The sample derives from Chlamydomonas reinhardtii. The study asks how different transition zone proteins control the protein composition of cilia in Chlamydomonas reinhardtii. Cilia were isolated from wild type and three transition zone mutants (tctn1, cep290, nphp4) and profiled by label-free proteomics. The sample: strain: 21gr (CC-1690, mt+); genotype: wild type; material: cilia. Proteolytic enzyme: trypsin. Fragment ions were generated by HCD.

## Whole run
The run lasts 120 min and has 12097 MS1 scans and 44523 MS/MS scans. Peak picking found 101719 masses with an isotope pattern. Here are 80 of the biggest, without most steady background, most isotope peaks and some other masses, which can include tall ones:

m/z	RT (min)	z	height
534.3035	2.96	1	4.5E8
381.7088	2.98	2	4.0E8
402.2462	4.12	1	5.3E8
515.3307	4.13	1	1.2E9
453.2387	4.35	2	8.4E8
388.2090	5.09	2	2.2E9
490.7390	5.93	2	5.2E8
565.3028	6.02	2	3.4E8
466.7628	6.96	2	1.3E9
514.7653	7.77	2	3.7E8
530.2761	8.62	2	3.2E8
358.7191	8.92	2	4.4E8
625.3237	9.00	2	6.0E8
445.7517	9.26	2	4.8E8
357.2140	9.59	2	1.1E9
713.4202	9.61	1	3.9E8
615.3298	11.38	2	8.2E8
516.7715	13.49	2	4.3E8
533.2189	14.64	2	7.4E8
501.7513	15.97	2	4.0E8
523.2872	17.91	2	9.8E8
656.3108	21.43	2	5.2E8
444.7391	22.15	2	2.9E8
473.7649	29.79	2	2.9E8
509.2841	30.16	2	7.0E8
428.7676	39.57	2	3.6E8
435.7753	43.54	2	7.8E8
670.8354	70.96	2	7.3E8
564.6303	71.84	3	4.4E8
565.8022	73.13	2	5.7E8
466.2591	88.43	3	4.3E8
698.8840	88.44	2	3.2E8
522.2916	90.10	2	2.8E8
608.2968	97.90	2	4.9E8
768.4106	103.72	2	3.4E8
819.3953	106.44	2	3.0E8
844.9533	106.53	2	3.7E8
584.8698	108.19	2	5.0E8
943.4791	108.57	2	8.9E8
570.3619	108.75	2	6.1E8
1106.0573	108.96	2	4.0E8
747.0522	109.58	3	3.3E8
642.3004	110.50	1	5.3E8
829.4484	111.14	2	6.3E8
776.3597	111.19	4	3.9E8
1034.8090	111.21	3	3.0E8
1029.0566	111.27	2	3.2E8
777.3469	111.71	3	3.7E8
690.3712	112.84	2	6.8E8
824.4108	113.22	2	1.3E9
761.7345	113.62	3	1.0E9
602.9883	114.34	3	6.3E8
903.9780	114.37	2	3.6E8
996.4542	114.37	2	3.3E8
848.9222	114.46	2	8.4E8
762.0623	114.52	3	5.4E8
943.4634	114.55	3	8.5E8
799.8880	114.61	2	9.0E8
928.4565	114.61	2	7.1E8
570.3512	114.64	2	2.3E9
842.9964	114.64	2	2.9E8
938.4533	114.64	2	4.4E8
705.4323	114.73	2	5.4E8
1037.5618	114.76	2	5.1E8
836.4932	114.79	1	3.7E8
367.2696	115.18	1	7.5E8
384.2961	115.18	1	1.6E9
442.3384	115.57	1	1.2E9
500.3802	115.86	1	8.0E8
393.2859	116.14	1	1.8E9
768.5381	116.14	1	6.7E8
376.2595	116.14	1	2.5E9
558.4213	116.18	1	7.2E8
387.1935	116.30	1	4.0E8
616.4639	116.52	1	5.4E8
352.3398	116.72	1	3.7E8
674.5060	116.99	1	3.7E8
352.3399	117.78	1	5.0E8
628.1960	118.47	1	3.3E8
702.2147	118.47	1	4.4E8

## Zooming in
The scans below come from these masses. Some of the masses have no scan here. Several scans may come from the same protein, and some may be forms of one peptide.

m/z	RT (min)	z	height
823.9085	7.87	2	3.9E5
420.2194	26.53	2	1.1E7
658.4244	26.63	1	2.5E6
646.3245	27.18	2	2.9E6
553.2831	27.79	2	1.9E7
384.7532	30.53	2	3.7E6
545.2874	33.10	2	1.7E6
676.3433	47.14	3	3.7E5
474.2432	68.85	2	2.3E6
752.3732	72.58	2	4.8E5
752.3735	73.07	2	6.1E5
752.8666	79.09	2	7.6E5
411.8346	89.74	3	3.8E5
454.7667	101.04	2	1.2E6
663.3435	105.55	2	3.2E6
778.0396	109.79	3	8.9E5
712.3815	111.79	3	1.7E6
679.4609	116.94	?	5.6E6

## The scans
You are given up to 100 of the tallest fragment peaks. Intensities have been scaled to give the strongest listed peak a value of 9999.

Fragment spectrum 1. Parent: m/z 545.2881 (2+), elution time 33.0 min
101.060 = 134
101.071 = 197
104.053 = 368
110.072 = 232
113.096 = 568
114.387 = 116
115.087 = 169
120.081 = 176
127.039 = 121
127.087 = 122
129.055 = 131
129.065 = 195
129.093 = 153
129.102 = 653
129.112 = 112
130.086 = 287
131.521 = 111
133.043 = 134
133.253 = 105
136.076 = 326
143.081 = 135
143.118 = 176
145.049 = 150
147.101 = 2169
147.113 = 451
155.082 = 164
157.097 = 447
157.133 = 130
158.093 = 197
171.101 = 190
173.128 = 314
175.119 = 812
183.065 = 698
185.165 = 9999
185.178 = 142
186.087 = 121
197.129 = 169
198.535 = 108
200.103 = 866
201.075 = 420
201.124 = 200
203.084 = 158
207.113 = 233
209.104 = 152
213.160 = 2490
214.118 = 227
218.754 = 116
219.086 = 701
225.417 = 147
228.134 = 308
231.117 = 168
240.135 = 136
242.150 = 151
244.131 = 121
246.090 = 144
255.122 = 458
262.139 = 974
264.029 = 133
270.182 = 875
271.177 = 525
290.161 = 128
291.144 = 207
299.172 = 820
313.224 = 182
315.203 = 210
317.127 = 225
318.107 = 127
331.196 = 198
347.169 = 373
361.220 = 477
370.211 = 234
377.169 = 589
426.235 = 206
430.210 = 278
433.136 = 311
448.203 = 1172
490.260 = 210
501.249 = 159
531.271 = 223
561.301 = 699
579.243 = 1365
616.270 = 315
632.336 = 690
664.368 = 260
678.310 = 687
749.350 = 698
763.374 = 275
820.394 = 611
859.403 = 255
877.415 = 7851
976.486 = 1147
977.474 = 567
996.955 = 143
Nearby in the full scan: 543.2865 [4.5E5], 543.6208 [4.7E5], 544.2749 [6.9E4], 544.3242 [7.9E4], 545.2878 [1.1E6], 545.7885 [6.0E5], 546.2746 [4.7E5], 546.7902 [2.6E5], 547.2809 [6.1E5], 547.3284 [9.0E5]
Assignments: 101.071 int GA-CO | 104.053 imm(M) | 115.087 int AA-CO | 129.065 int GA | 129.102 y1-H2O | 130.086 y1-NH3 | 143.081 int AA | 147.113 y1 | 157.097 int VG | 185.165 a2 | 200.103 int GAA | 203.084 int MA | 213.160 b2 | 228.134 int VGA | 231.117 int VM | 242.150 int AAV | 244.131 y2-H2O | 262.139 y2 | 270.182 b3 | 299.172 int VGAA | 377.169 y3 | 430.210 y9-H2O++ | 433.136 int MADD | 448.203 y4 | 579.243 y5 | 678.310 y6 | 749.350 y7 | 820.394 y8 | 859.403 y9-H2O | 877.415 y9 | 976.486 y10
Proposed sequence: IVGAAVMADDK [fairly confident]

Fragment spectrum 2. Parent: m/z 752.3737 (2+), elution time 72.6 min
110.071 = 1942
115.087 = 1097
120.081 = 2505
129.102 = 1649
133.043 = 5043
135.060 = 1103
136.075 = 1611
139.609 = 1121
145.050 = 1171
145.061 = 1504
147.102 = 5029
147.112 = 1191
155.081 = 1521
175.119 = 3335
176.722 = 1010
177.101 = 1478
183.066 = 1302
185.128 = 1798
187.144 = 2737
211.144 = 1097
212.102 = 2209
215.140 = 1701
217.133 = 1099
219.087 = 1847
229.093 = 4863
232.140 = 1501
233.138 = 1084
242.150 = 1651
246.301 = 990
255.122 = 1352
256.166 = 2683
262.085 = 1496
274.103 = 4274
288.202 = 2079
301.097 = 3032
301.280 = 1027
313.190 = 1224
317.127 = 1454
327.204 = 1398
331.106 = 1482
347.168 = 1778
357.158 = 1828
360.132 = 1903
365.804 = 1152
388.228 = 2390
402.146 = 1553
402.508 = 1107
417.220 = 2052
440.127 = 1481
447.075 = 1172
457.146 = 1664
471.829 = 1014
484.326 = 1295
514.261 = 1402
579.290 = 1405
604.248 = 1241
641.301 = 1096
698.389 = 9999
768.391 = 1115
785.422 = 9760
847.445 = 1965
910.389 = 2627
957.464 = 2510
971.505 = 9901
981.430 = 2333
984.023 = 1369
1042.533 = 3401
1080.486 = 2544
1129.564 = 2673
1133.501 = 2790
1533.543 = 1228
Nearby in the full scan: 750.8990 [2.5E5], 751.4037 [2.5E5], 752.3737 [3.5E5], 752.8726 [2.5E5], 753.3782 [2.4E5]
Assignments: 133.043 imm(C(cam)) | 175.119 y1 | 187.144 a2 | 215.140 b2 | 232.140 y2 | 256.166 int ALA | 357.158 b3-H2O | 417.220 y4 | 698.389 y7 | 768.391 y8-NH3 | 785.422 y8 | 971.505 y9 | 1042.533 y10 | 1129.564 y11
Proposed sequence: ITC[Carbamidomethyl]SAWSPALANGR [confident]

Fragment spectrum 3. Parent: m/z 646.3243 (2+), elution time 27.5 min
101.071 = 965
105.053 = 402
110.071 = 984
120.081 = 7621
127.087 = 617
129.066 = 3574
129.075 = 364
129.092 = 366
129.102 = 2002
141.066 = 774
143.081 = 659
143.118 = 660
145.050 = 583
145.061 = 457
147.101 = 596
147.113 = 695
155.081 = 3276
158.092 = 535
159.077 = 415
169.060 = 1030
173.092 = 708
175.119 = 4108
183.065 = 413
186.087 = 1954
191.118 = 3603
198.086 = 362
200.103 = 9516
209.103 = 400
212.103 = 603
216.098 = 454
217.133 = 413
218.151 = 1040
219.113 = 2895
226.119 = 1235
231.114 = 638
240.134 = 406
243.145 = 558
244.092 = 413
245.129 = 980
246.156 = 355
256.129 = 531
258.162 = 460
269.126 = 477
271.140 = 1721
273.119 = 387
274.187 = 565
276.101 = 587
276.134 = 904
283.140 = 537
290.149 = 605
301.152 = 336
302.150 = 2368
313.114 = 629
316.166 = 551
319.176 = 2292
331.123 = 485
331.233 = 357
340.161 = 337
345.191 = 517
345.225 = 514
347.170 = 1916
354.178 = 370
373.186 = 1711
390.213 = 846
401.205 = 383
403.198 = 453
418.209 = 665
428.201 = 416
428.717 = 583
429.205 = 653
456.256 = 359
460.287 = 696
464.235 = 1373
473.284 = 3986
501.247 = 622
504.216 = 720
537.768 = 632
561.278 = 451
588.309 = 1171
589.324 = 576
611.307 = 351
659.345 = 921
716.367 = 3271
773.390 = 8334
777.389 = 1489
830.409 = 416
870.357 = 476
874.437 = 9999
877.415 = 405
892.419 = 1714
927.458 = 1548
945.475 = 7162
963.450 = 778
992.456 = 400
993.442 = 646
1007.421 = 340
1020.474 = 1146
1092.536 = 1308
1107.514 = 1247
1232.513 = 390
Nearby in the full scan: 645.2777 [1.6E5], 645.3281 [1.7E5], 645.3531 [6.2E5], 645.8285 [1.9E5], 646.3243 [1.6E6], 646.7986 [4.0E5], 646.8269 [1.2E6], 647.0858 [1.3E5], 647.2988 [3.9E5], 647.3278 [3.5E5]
Assignments: 101.071 a2 | 120.081 imm(F) | 129.066 b2 | 141.066 int TG-H2O | 143.081 int AA | 155.081 int AT-H2O | 158.092 y1-NH3 | 159.077 int TG | 173.092 int AT | 175.119 y1 | 186.087 int GGA | 191.118 int AF-CO | 198.086 int TGG-H2O | 200.103 b3 | 216.098 int TGG | 219.113 int AF | 244.092 int DQ | 274.187 y2 | 290.149 int AAF | 319.176 a4 | 345.225 y3 | 347.170 b4 | 390.213 a5 | 418.209 b5 | 428.717 y9-H2O++ | 429.205 y9-NH3++ | 456.256 y4-NH3 | 464.235 y10-H2O++ | 473.284 y4 | 501.247 b6-H2O | 537.768 y11-H2O++ | 588.309 y5 | 659.345 y6 | 716.367 y7 | 773.390 y8 | 874.437 y9 | 927.458 y10-H2O | 945.475 y10 | 1092.536 y11
Proposed sequence: GAAFATGGADQAVR [confident]

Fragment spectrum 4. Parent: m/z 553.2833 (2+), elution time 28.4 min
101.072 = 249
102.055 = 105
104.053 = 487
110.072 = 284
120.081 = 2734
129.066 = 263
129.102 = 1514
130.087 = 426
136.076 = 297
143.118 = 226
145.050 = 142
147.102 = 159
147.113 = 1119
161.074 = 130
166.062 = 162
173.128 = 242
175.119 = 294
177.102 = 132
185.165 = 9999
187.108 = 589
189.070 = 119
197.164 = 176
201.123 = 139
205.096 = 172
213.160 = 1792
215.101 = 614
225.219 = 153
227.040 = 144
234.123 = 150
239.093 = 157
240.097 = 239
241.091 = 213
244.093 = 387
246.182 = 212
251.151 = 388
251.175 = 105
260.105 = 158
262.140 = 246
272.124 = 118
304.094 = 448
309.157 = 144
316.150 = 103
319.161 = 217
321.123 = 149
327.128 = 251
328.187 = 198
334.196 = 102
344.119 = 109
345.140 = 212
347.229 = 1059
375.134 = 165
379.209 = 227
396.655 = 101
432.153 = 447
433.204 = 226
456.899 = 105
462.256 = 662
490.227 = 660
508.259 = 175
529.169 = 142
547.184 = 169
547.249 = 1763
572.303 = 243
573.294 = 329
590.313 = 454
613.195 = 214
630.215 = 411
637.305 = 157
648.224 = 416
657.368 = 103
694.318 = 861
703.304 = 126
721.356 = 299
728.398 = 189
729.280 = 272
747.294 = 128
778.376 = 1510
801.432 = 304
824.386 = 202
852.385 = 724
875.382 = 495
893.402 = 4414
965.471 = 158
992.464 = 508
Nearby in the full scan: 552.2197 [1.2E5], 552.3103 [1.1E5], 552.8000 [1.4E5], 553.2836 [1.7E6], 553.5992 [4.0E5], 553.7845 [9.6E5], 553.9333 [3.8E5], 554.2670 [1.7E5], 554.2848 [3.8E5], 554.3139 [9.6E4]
Relative to scan 1, this peptide measures about 15.99 Da heavier. Shared peaks include that scan's b2, y1 and y2. Shifted by that mass: scan 1's y9 to 893.402, y10 to 992.464.
Assignments: 101.072 int GA-CO | 104.053 imm(M) | 129.066 int GA | 129.102 y1-H2O | 130.087 y1-NH3 | 147.113 y1 | 185.165 a2 | 213.160 b2 | 262.140 y2 | 893.402 y9 | 992.464 y10
Proposed sequence: IVGAAVM[Oxidation]ADDK [fairly confident]

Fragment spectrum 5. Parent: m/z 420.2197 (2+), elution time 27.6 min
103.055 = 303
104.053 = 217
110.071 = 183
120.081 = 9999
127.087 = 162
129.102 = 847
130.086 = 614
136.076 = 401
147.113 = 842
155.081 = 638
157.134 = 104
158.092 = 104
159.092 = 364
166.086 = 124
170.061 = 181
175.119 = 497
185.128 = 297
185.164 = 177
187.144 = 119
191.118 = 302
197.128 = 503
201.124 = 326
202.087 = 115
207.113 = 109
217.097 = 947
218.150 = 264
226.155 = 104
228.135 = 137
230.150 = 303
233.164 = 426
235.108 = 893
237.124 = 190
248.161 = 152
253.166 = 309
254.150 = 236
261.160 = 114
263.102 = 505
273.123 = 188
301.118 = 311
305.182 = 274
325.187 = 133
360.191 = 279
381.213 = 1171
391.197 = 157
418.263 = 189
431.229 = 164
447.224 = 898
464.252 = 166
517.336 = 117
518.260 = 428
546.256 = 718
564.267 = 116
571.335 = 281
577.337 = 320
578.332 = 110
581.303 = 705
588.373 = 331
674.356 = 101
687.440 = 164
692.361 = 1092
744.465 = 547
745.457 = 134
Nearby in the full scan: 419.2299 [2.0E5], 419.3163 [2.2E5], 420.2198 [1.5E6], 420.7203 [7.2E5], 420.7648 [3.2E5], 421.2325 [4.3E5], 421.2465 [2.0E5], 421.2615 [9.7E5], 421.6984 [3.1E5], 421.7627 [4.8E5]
Assignments: none
Proposed sequence: unassigned

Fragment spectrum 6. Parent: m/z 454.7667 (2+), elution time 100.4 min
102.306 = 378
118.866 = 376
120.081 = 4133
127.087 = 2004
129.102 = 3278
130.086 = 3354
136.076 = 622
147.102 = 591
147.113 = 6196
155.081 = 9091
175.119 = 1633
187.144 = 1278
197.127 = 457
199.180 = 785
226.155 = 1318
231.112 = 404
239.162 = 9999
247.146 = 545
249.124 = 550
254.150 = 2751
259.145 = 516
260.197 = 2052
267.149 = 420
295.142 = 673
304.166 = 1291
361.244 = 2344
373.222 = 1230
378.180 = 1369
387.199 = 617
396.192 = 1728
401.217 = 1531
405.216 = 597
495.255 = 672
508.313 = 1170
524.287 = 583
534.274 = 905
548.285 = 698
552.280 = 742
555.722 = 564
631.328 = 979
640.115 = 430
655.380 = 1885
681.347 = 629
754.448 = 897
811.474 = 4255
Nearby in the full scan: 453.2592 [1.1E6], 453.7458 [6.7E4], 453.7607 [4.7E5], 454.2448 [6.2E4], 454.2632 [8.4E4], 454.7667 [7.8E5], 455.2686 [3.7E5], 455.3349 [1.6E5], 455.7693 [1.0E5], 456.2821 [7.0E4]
Assignments: none
Proposed sequence: unassigned

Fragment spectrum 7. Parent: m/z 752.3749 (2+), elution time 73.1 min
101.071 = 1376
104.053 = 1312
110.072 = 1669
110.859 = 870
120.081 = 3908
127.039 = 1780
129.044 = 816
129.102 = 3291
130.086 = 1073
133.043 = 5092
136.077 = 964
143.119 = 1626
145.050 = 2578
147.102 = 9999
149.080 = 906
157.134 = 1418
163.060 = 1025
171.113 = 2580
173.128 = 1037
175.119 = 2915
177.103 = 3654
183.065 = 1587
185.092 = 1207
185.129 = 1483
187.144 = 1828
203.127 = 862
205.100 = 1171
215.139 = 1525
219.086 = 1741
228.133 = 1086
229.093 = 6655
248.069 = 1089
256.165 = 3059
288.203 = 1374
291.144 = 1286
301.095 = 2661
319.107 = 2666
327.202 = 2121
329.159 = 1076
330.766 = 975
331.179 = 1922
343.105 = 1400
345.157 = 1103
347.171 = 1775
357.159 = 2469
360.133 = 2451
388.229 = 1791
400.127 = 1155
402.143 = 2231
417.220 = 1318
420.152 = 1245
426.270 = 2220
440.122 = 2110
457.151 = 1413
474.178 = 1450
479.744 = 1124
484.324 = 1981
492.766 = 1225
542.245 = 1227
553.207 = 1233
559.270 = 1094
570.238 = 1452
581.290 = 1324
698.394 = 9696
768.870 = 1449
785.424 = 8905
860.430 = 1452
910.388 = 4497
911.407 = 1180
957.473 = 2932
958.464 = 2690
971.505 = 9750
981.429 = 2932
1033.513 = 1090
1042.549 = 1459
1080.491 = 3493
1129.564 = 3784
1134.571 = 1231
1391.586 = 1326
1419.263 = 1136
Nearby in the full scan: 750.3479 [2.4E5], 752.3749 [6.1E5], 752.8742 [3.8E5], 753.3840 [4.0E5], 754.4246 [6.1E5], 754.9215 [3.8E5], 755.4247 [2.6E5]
Same precursor as scan 2. Shared peaks include that scan's b2, y1, y4, y7, y8, y9, y10 and y11.
Assignments: 133.043 imm(C(cam)) | 175.119 y1 | 187.144 a2 | 215.139 b2 | 256.165 int ALA | 301.095 int C[Carbamidomethyl]SA-H2O | 319.107 int C[Carbamidomethyl]SA | 329.159 y3-NH3 | 345.157 int SAW | 347.171 a3 | 357.159 b3-H2O | 417.220 y4 | 420.152 int TC[Carbamidomethyl]SA | 698.394 y7 | 785.424 y8 | 971.505 y9 | 1042.549 y10 | 1129.564 y11
Proposed sequence: ITC[Carbamidomethyl]SAWSPALANGR [confident]

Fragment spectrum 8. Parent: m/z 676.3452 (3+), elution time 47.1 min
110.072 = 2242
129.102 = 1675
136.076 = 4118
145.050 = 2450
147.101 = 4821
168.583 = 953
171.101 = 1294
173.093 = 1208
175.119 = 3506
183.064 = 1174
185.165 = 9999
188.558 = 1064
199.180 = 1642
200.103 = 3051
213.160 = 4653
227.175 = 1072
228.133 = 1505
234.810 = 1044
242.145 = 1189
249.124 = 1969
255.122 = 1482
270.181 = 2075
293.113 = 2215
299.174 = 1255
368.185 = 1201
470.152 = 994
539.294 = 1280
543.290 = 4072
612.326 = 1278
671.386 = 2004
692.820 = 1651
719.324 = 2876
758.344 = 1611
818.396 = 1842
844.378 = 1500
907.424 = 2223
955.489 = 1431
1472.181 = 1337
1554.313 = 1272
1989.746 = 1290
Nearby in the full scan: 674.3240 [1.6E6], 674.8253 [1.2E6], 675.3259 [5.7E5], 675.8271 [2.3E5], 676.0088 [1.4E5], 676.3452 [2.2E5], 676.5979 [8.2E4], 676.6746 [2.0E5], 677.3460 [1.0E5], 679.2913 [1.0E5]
Assignments: 110.072 imm(H) | 175.119 y1 | 185.165 a2 | 200.103 int GAA | 213.160 b2 | 228.133 int VGA | 270.181 b3 | 692.820 y13++ | 719.324 y7 | 758.344 y14++ | 818.396 y8 | 907.424 y18++
Proposed sequence: IVGAAVMADDKHVAAASEDR via the M+1 peak [fairly confident]

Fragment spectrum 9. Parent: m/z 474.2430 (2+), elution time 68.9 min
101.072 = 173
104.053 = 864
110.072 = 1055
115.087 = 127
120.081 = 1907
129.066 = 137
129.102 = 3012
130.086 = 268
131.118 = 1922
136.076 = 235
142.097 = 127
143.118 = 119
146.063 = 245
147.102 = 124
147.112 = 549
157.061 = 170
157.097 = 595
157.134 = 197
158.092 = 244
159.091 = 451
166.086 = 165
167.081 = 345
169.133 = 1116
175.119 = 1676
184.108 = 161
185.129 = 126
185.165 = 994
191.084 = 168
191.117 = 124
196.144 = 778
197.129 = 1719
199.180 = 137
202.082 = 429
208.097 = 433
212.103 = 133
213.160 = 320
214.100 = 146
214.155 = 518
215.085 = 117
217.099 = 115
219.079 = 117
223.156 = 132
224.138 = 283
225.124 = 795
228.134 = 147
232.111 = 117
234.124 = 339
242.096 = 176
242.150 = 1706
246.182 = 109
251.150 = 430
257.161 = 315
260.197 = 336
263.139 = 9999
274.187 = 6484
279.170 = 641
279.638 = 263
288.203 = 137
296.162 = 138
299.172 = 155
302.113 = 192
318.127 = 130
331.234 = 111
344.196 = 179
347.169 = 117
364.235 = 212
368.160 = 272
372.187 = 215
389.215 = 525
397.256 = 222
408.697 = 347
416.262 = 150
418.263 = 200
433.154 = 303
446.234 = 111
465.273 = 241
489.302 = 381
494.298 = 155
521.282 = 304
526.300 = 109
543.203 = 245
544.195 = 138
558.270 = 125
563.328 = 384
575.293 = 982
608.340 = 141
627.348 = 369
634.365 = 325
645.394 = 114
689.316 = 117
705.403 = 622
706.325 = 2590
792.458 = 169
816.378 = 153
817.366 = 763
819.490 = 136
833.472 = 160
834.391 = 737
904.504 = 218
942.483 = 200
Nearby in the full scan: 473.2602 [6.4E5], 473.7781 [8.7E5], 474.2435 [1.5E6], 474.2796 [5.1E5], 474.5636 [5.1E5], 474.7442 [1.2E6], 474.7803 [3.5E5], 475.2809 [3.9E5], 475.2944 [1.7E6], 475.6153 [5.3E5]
Assignments: 101.072 imm(Q) | 104.053 imm(M) | 158.092 y1-NH3 | 159.091 imm(W) | 175.119 y1 | 214.155 a2 | 224.138 b2-H2O | 225.124 b2-NH3 | 242.150 b2 | 257.161 y2-NH3 | 274.187 y2 | 279.638 y4-NH3++ | 372.187 y3-NH3 | 389.215 y3 | 408.697 y6-H2O++ | 433.154 int MWD | 558.270 y4-NH3 | 575.293 y4 | 816.378 y6-H2O | 817.366 y6-NH3 | 834.391 y6
Proposed sequence: IQMWDVR [confident]
Likely co-fragmented peptide: QLAAFQLR, charge 2, m/z 473.78; its peaks: 288.203 y2 | 416.262 y3 | 563.328 y4 | 634.365 y5 | 705.403 y6

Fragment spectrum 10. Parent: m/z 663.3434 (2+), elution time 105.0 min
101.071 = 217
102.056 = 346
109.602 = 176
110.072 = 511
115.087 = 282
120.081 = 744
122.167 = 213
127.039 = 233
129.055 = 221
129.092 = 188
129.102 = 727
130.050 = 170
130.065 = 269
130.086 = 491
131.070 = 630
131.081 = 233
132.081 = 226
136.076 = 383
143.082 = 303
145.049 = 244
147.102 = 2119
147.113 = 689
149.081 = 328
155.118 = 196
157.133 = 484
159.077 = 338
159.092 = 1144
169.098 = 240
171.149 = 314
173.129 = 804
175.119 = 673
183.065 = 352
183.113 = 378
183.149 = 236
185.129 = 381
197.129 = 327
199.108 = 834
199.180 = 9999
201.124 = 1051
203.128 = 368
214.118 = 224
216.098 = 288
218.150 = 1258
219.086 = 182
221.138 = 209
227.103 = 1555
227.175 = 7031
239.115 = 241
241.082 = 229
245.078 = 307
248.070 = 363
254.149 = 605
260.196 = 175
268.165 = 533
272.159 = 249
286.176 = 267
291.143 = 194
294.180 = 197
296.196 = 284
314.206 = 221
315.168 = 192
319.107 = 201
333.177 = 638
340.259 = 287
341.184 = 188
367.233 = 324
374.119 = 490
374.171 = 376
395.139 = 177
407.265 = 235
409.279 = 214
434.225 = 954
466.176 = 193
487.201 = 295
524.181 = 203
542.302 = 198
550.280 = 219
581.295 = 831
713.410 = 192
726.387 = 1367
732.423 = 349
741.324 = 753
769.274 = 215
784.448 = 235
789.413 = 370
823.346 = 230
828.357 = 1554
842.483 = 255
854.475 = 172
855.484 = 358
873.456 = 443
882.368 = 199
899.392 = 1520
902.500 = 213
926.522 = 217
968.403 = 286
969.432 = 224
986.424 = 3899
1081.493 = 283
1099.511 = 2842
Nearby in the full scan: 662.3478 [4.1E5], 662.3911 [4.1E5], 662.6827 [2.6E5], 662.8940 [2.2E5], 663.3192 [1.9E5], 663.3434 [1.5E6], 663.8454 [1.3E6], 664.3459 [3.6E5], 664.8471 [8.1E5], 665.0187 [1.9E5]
Assignments: 120.081 imm(F) | 129.102 y1-H2O | 130.086 y1-NH3 | 131.081 int SA-CO | 147.113 y1 | 159.077 int SA | 199.180 a2 | 201.124 y2-NH3 | 218.150 y2 | 227.175 b2 | 248.070 int SC[Carbamidomethyl] | 254.149 int LSA-H2O | 272.159 int LSA | 296.196 int LLS-H2O | 314.206 int LLS | 315.168 y3-H2O | 319.107 int ASC[Carbamidomethyl] | 333.177 y3 | 340.259 b3 | 395.139 int SC[Carbamidomethyl]F | 409.279 b4-H2O | 434.225 y4 | 466.176 int ASC[Carbamidomethyl]F | 524.181 int C[Carbamidomethyl]FTD | 581.295 y5 | 741.324 y6 | 828.357 y7 | 882.368 y8-NH3 | 899.392 y8 | 986.424 y9 | 1081.493 y10-H2O | 1099.511 y10
Proposed sequence: LLLSASC[Carbamidomethyl]FTDAK [confident]

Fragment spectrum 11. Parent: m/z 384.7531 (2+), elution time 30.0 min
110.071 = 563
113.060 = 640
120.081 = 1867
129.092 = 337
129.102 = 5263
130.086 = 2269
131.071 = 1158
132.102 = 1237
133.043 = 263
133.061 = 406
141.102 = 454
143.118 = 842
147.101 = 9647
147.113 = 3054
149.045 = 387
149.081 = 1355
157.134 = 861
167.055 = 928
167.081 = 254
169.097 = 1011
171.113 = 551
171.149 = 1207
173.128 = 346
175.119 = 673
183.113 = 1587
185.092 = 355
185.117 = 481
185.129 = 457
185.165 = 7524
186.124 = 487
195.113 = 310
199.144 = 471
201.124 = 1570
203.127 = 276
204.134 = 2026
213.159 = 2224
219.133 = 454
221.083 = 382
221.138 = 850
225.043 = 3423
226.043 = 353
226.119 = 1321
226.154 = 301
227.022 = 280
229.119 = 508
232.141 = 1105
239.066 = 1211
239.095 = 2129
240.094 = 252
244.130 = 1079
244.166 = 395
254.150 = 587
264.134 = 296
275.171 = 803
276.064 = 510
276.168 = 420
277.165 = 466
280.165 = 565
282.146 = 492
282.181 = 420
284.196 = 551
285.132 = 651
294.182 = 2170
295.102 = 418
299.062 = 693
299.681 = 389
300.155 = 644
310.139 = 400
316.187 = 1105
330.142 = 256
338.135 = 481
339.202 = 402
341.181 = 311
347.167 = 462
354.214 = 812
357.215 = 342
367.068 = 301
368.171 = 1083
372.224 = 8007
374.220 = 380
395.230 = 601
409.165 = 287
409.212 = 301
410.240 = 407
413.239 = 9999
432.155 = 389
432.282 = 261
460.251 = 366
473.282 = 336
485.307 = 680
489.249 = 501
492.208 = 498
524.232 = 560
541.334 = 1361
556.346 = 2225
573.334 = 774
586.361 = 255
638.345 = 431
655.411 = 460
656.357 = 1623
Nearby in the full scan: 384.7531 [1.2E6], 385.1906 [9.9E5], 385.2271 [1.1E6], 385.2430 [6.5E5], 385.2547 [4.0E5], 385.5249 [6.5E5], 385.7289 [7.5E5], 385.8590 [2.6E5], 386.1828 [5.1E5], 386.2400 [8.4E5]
Assignments: 129.102 y1-H2O | 130.086 y1-NH3 | 147.113 y1 | 185.165 a2 | 213.159 b2 | 275.171 y2 | 284.196 b3 | 485.307 y4 | 556.346 y5 | 655.411 y6
Proposed sequence: LVAPLQK [tentative]; LVALPQK [doubtful]
The order of two neighbouring residues is in doubt.

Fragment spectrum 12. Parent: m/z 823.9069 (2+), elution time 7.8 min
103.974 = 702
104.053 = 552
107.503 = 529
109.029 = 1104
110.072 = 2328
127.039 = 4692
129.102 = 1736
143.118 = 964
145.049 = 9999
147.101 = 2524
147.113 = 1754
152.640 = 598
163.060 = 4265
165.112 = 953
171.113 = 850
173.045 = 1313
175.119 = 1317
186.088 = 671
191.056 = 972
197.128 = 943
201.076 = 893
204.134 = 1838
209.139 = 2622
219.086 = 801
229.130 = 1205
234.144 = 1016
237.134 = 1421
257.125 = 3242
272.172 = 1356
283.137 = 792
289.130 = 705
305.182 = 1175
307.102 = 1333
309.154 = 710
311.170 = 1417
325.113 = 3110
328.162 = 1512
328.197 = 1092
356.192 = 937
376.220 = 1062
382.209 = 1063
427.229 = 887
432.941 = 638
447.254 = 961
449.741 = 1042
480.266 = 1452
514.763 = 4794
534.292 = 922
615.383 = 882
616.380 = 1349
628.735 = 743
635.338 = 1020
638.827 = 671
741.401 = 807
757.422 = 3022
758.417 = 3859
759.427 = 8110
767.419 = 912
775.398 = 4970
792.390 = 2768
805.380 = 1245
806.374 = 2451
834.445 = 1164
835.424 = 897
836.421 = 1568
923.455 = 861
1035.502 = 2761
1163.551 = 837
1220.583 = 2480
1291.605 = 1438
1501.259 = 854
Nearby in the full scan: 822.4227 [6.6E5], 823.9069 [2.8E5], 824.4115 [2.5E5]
Assignments: 129.102 y1-H2O | 143.118 a2 | 147.113 y1 | 171.113 b2 | 234.144 y2 | 305.182 y3 | 328.197 a5 | 356.192 b5 | 376.220 y4 | 427.229 b6 | 447.254 y5 | 534.292 y6 | 635.338 y7 | 1035.502 y13 | 1163.551 y15 | 1220.583 y16 | 1291.605 y17
Proposed sequence: VAGGAAGGAGGSGAATSAAASK [confident]

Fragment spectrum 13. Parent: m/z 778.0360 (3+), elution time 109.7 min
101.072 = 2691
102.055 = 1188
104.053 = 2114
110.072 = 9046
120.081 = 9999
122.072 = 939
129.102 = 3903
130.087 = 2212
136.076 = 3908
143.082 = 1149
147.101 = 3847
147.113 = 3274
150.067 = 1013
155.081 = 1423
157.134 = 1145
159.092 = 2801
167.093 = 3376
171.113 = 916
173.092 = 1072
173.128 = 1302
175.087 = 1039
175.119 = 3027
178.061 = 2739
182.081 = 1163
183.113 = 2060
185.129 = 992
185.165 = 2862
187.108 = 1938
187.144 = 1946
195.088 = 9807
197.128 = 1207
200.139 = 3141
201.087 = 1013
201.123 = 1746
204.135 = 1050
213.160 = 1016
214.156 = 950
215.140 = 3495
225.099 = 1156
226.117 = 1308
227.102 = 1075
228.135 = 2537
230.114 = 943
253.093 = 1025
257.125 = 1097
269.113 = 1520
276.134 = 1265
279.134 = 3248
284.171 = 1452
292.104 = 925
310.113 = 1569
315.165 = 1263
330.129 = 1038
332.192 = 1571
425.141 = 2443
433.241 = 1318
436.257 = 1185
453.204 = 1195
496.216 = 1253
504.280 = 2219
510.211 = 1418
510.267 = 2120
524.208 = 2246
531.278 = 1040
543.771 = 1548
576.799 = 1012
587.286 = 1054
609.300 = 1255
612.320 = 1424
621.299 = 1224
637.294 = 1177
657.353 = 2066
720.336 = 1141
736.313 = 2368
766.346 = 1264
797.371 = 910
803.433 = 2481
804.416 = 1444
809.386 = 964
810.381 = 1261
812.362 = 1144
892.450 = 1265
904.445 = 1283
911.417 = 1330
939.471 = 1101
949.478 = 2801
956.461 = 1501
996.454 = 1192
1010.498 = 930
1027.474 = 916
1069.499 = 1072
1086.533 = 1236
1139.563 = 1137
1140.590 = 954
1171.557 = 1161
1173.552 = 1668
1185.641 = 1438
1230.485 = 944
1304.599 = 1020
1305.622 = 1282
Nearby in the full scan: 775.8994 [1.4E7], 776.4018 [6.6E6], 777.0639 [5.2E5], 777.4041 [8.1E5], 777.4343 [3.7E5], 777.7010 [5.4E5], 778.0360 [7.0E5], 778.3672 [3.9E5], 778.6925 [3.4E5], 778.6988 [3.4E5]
Assignments: 101.072 imm(Q) | 104.053 imm(M) | 110.072 imm(H) | 120.081 imm(F) | 129.102 y1-H2O | 130.087 y1-NH3 | 147.113 y1 | 167.093 a2 | 195.088 b2 | 230.114 int ATG | 292.104 b3-H2O | 310.113 b3 | 315.165 y3-NH3 | 330.129 int DDV | 332.192 y3 | 425.141 b4 | 433.241 y4 | 496.216 a5 | 504.280 y5 | 524.208 b5 | 543.771 y11++ | 587.286 y12++ | 609.300 a6 | 637.294 b6 | 797.371 y16++ | 809.386 b8 | 892.450 y9 | 904.445 y18++ | 949.478 y10 | 956.461 b9 | 1027.474 b10 | 1069.499 y11-NH3 | 1086.533 y11 | 1173.552 y12 | 1304.599 y13
Proposed sequence: GHDDVITAFAMSHGGSMLATGQK via the M+1 peak [confident]

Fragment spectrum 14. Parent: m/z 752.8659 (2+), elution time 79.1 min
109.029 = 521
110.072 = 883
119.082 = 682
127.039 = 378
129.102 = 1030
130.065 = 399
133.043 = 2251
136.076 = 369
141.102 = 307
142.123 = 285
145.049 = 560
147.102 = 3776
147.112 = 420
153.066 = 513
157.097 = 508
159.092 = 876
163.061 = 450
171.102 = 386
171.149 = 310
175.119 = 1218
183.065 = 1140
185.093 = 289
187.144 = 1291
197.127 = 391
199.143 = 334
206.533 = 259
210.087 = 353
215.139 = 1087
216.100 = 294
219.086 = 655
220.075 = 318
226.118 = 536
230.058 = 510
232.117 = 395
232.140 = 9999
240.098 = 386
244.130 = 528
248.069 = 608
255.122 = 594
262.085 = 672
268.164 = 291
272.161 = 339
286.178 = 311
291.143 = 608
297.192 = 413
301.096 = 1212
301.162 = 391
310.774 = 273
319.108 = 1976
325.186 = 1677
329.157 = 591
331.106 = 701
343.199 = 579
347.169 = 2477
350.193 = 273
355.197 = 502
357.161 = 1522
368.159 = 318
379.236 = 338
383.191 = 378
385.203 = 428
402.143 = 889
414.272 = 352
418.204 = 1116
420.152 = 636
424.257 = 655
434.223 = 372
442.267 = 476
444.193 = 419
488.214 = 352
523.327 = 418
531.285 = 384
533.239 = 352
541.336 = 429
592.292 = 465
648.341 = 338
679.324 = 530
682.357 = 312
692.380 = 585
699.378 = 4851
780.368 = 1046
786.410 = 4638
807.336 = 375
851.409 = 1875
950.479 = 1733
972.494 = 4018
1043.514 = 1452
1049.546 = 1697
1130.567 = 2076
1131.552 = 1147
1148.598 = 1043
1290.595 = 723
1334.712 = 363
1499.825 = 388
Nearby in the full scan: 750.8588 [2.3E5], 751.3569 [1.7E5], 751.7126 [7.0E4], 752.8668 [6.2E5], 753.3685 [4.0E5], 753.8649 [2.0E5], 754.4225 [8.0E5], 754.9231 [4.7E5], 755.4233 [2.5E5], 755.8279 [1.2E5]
Relative to scan 7, this peptide measures about 0.98 Da heavier. Shared peaks include scan 7's b2 and y1. Shifted by that mass: scan 7's y4 to 418.204, y7 to 699.378, y8 to 786.410, y9 to 972.494, y10 to 1043.514.
Assignments: 133.043 imm(C(cam)) | 157.097 int SP-CO | 159.092 imm(W) | 175.119 y1 | 185.093 int SP | 187.144 a2 | 197.127 b2-H2O | 215.139 b2 | 220.075 int C[Carbamidomethyl]S-CO | 230.058 int C[Carbamidomethyl]S-H2O | 232.140 y2 | 248.069 int C[Carbamidomethyl]S | 262.085 int TC[Carbamidomethyl] | 301.096 int C[Carbamidomethyl]SA-H2O | 319.108 int C[Carbamidomethyl]SA | 329.157 y3-H2O | 347.169 y3 | 350.193 y7++ | 357.161 b3-H2O | 418.204 y4 | 420.152 int TC[Carbamidomethyl]SA | 444.193 b4-H2O | 531.285 y5 | 533.239 b5 | 682.357 y7-NH3 | 699.378 y7 | 786.410 y8 | 972.494 y9 | 1043.514 y10 | 1130.567 y11 | 1290.595 y12
Proposed sequence: ITC[Carbamidomethyl]SAWSPALAN[Deamidated]GR [confident]

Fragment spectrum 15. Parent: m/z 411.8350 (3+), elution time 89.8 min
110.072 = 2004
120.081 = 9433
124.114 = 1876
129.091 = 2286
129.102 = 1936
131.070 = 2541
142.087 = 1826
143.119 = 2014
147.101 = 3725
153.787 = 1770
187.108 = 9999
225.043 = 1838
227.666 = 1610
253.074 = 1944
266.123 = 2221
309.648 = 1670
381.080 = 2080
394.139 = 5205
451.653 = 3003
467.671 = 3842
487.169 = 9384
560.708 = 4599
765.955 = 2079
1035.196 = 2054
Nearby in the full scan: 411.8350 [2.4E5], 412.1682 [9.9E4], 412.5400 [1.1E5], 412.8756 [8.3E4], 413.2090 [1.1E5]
Assignments: none
Proposed sequence: unknown

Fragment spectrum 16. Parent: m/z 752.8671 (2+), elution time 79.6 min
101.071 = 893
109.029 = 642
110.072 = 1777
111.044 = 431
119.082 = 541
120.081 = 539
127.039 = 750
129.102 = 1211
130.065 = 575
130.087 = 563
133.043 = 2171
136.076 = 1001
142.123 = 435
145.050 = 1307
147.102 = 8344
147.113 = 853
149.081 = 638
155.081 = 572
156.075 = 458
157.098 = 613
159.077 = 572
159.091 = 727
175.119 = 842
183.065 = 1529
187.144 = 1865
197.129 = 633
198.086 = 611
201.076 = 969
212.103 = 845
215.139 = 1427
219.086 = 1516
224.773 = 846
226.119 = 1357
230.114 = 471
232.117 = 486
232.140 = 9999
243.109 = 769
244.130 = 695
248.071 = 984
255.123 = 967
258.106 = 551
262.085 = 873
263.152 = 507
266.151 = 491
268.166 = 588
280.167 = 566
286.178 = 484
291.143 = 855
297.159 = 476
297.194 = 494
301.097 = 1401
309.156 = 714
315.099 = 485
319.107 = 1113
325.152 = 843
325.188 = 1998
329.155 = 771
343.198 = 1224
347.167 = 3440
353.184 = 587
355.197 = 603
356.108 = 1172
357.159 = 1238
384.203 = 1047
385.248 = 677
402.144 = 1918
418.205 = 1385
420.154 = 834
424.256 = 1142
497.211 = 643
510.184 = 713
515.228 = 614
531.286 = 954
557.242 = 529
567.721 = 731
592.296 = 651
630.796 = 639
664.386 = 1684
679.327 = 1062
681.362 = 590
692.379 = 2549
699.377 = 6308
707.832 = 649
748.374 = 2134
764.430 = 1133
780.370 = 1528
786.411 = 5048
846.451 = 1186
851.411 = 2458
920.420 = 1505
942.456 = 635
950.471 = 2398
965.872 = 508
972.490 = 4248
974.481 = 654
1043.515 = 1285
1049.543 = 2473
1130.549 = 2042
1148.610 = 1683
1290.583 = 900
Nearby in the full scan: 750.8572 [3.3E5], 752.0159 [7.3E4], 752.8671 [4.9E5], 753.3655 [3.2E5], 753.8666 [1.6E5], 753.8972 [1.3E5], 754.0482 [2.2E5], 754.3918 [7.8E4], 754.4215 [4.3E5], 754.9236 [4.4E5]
The same precursor as scan 14. Recurring here: scan 14's y3, y4, y5, y7, y8, y9, y11 and y12.
Assignments: 133.043 imm(C(cam)) | 159.091 imm(W) | 175.119 y1 | 187.144 a2 | 197.129 b2-H2O | 215.139 b2 | 232.140 y2 | 301.097 int C[Carbamidomethyl]SA-H2O | 319.107 int C[Carbamidomethyl]SA | 329.155 y3-H2O | 347.167 y3 | 357.159 b3-H2O | 418.205 y4 | 420.154 int TC[Carbamidomethyl]SA | 515.228 b5-H2O | 531.286 y5 | 699.377 y7 | 786.411 y8 | 972.490 y9 | 1130.549 y11 | 1290.583 y12
Proposed sequence: ITC[Carbamidomethyl]SAWSPALAN[Deamidated]GR [confident]

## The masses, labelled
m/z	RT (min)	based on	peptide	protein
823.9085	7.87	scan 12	VAGGAAGGAGGSGAATSAAASK	TATA-binding protein interacting (TIP20) domain-containing protein (A0A2K3DXH4)
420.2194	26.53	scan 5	not assigned	-
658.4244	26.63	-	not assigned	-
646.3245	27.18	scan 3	GAAFATGGADQAVR	Uncharacterized protein (A0A2K3CQT7)
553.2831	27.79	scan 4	IVGAAVM[Oxidation]ADDK	Uncharacterized protein (A0A2K3CQT7)
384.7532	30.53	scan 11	LVAPLQK (only a guess)	TATA-binding protein interacting (TIP20) domain-containing protein (A0A2K3DXH4), if the peptide is right
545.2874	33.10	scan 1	IVGAAVMADDK	Uncharacterized protein (A0A2K3CQT7)
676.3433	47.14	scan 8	IVGAAVMADDKHVAAASEDR via the M+1 peak	Uncharacterized protein (A0A2K3CQT7)
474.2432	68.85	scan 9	IQMWDVR	Uncharacterized protein (A0A2K3CQT7)
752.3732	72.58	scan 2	ITC[Carbamidomethyl]SAWSPALANGR	Uncharacterized protein (A0A2K3CQT7)
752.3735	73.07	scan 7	ITC[Carbamidomethyl]SAWSPALANGR	Uncharacterized protein (A0A2K3CQT7)
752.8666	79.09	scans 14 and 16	ITC[Carbamidomethyl]SAWSPALAN[Deamidated]GR	Uncharacterized protein (A0A2K3CQT7)
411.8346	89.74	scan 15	not assigned	-
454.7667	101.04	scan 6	not assigned	-
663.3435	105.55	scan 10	LLLSASC[Carbamidomethyl]FTDAK	Uncharacterized protein (A0A2K3CQT7)
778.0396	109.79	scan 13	GHDDVITAFAMSHGGSMLATGQK via the M+1 peak	Uncharacterized protein (A0A2K3CQT7)
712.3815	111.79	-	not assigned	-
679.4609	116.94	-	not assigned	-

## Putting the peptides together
- Scans 1, 2, 3, 4, 7, 8, 9, 10, 13, 14 and 16: 7 peptides of Uncharacterized protein (CHLRE_17g728650v5, A0A2K3CQT7). These scans cover residues 55-77, 115-126, 149-162, 465-484, 527-533 and 558-571 of its 618 residues.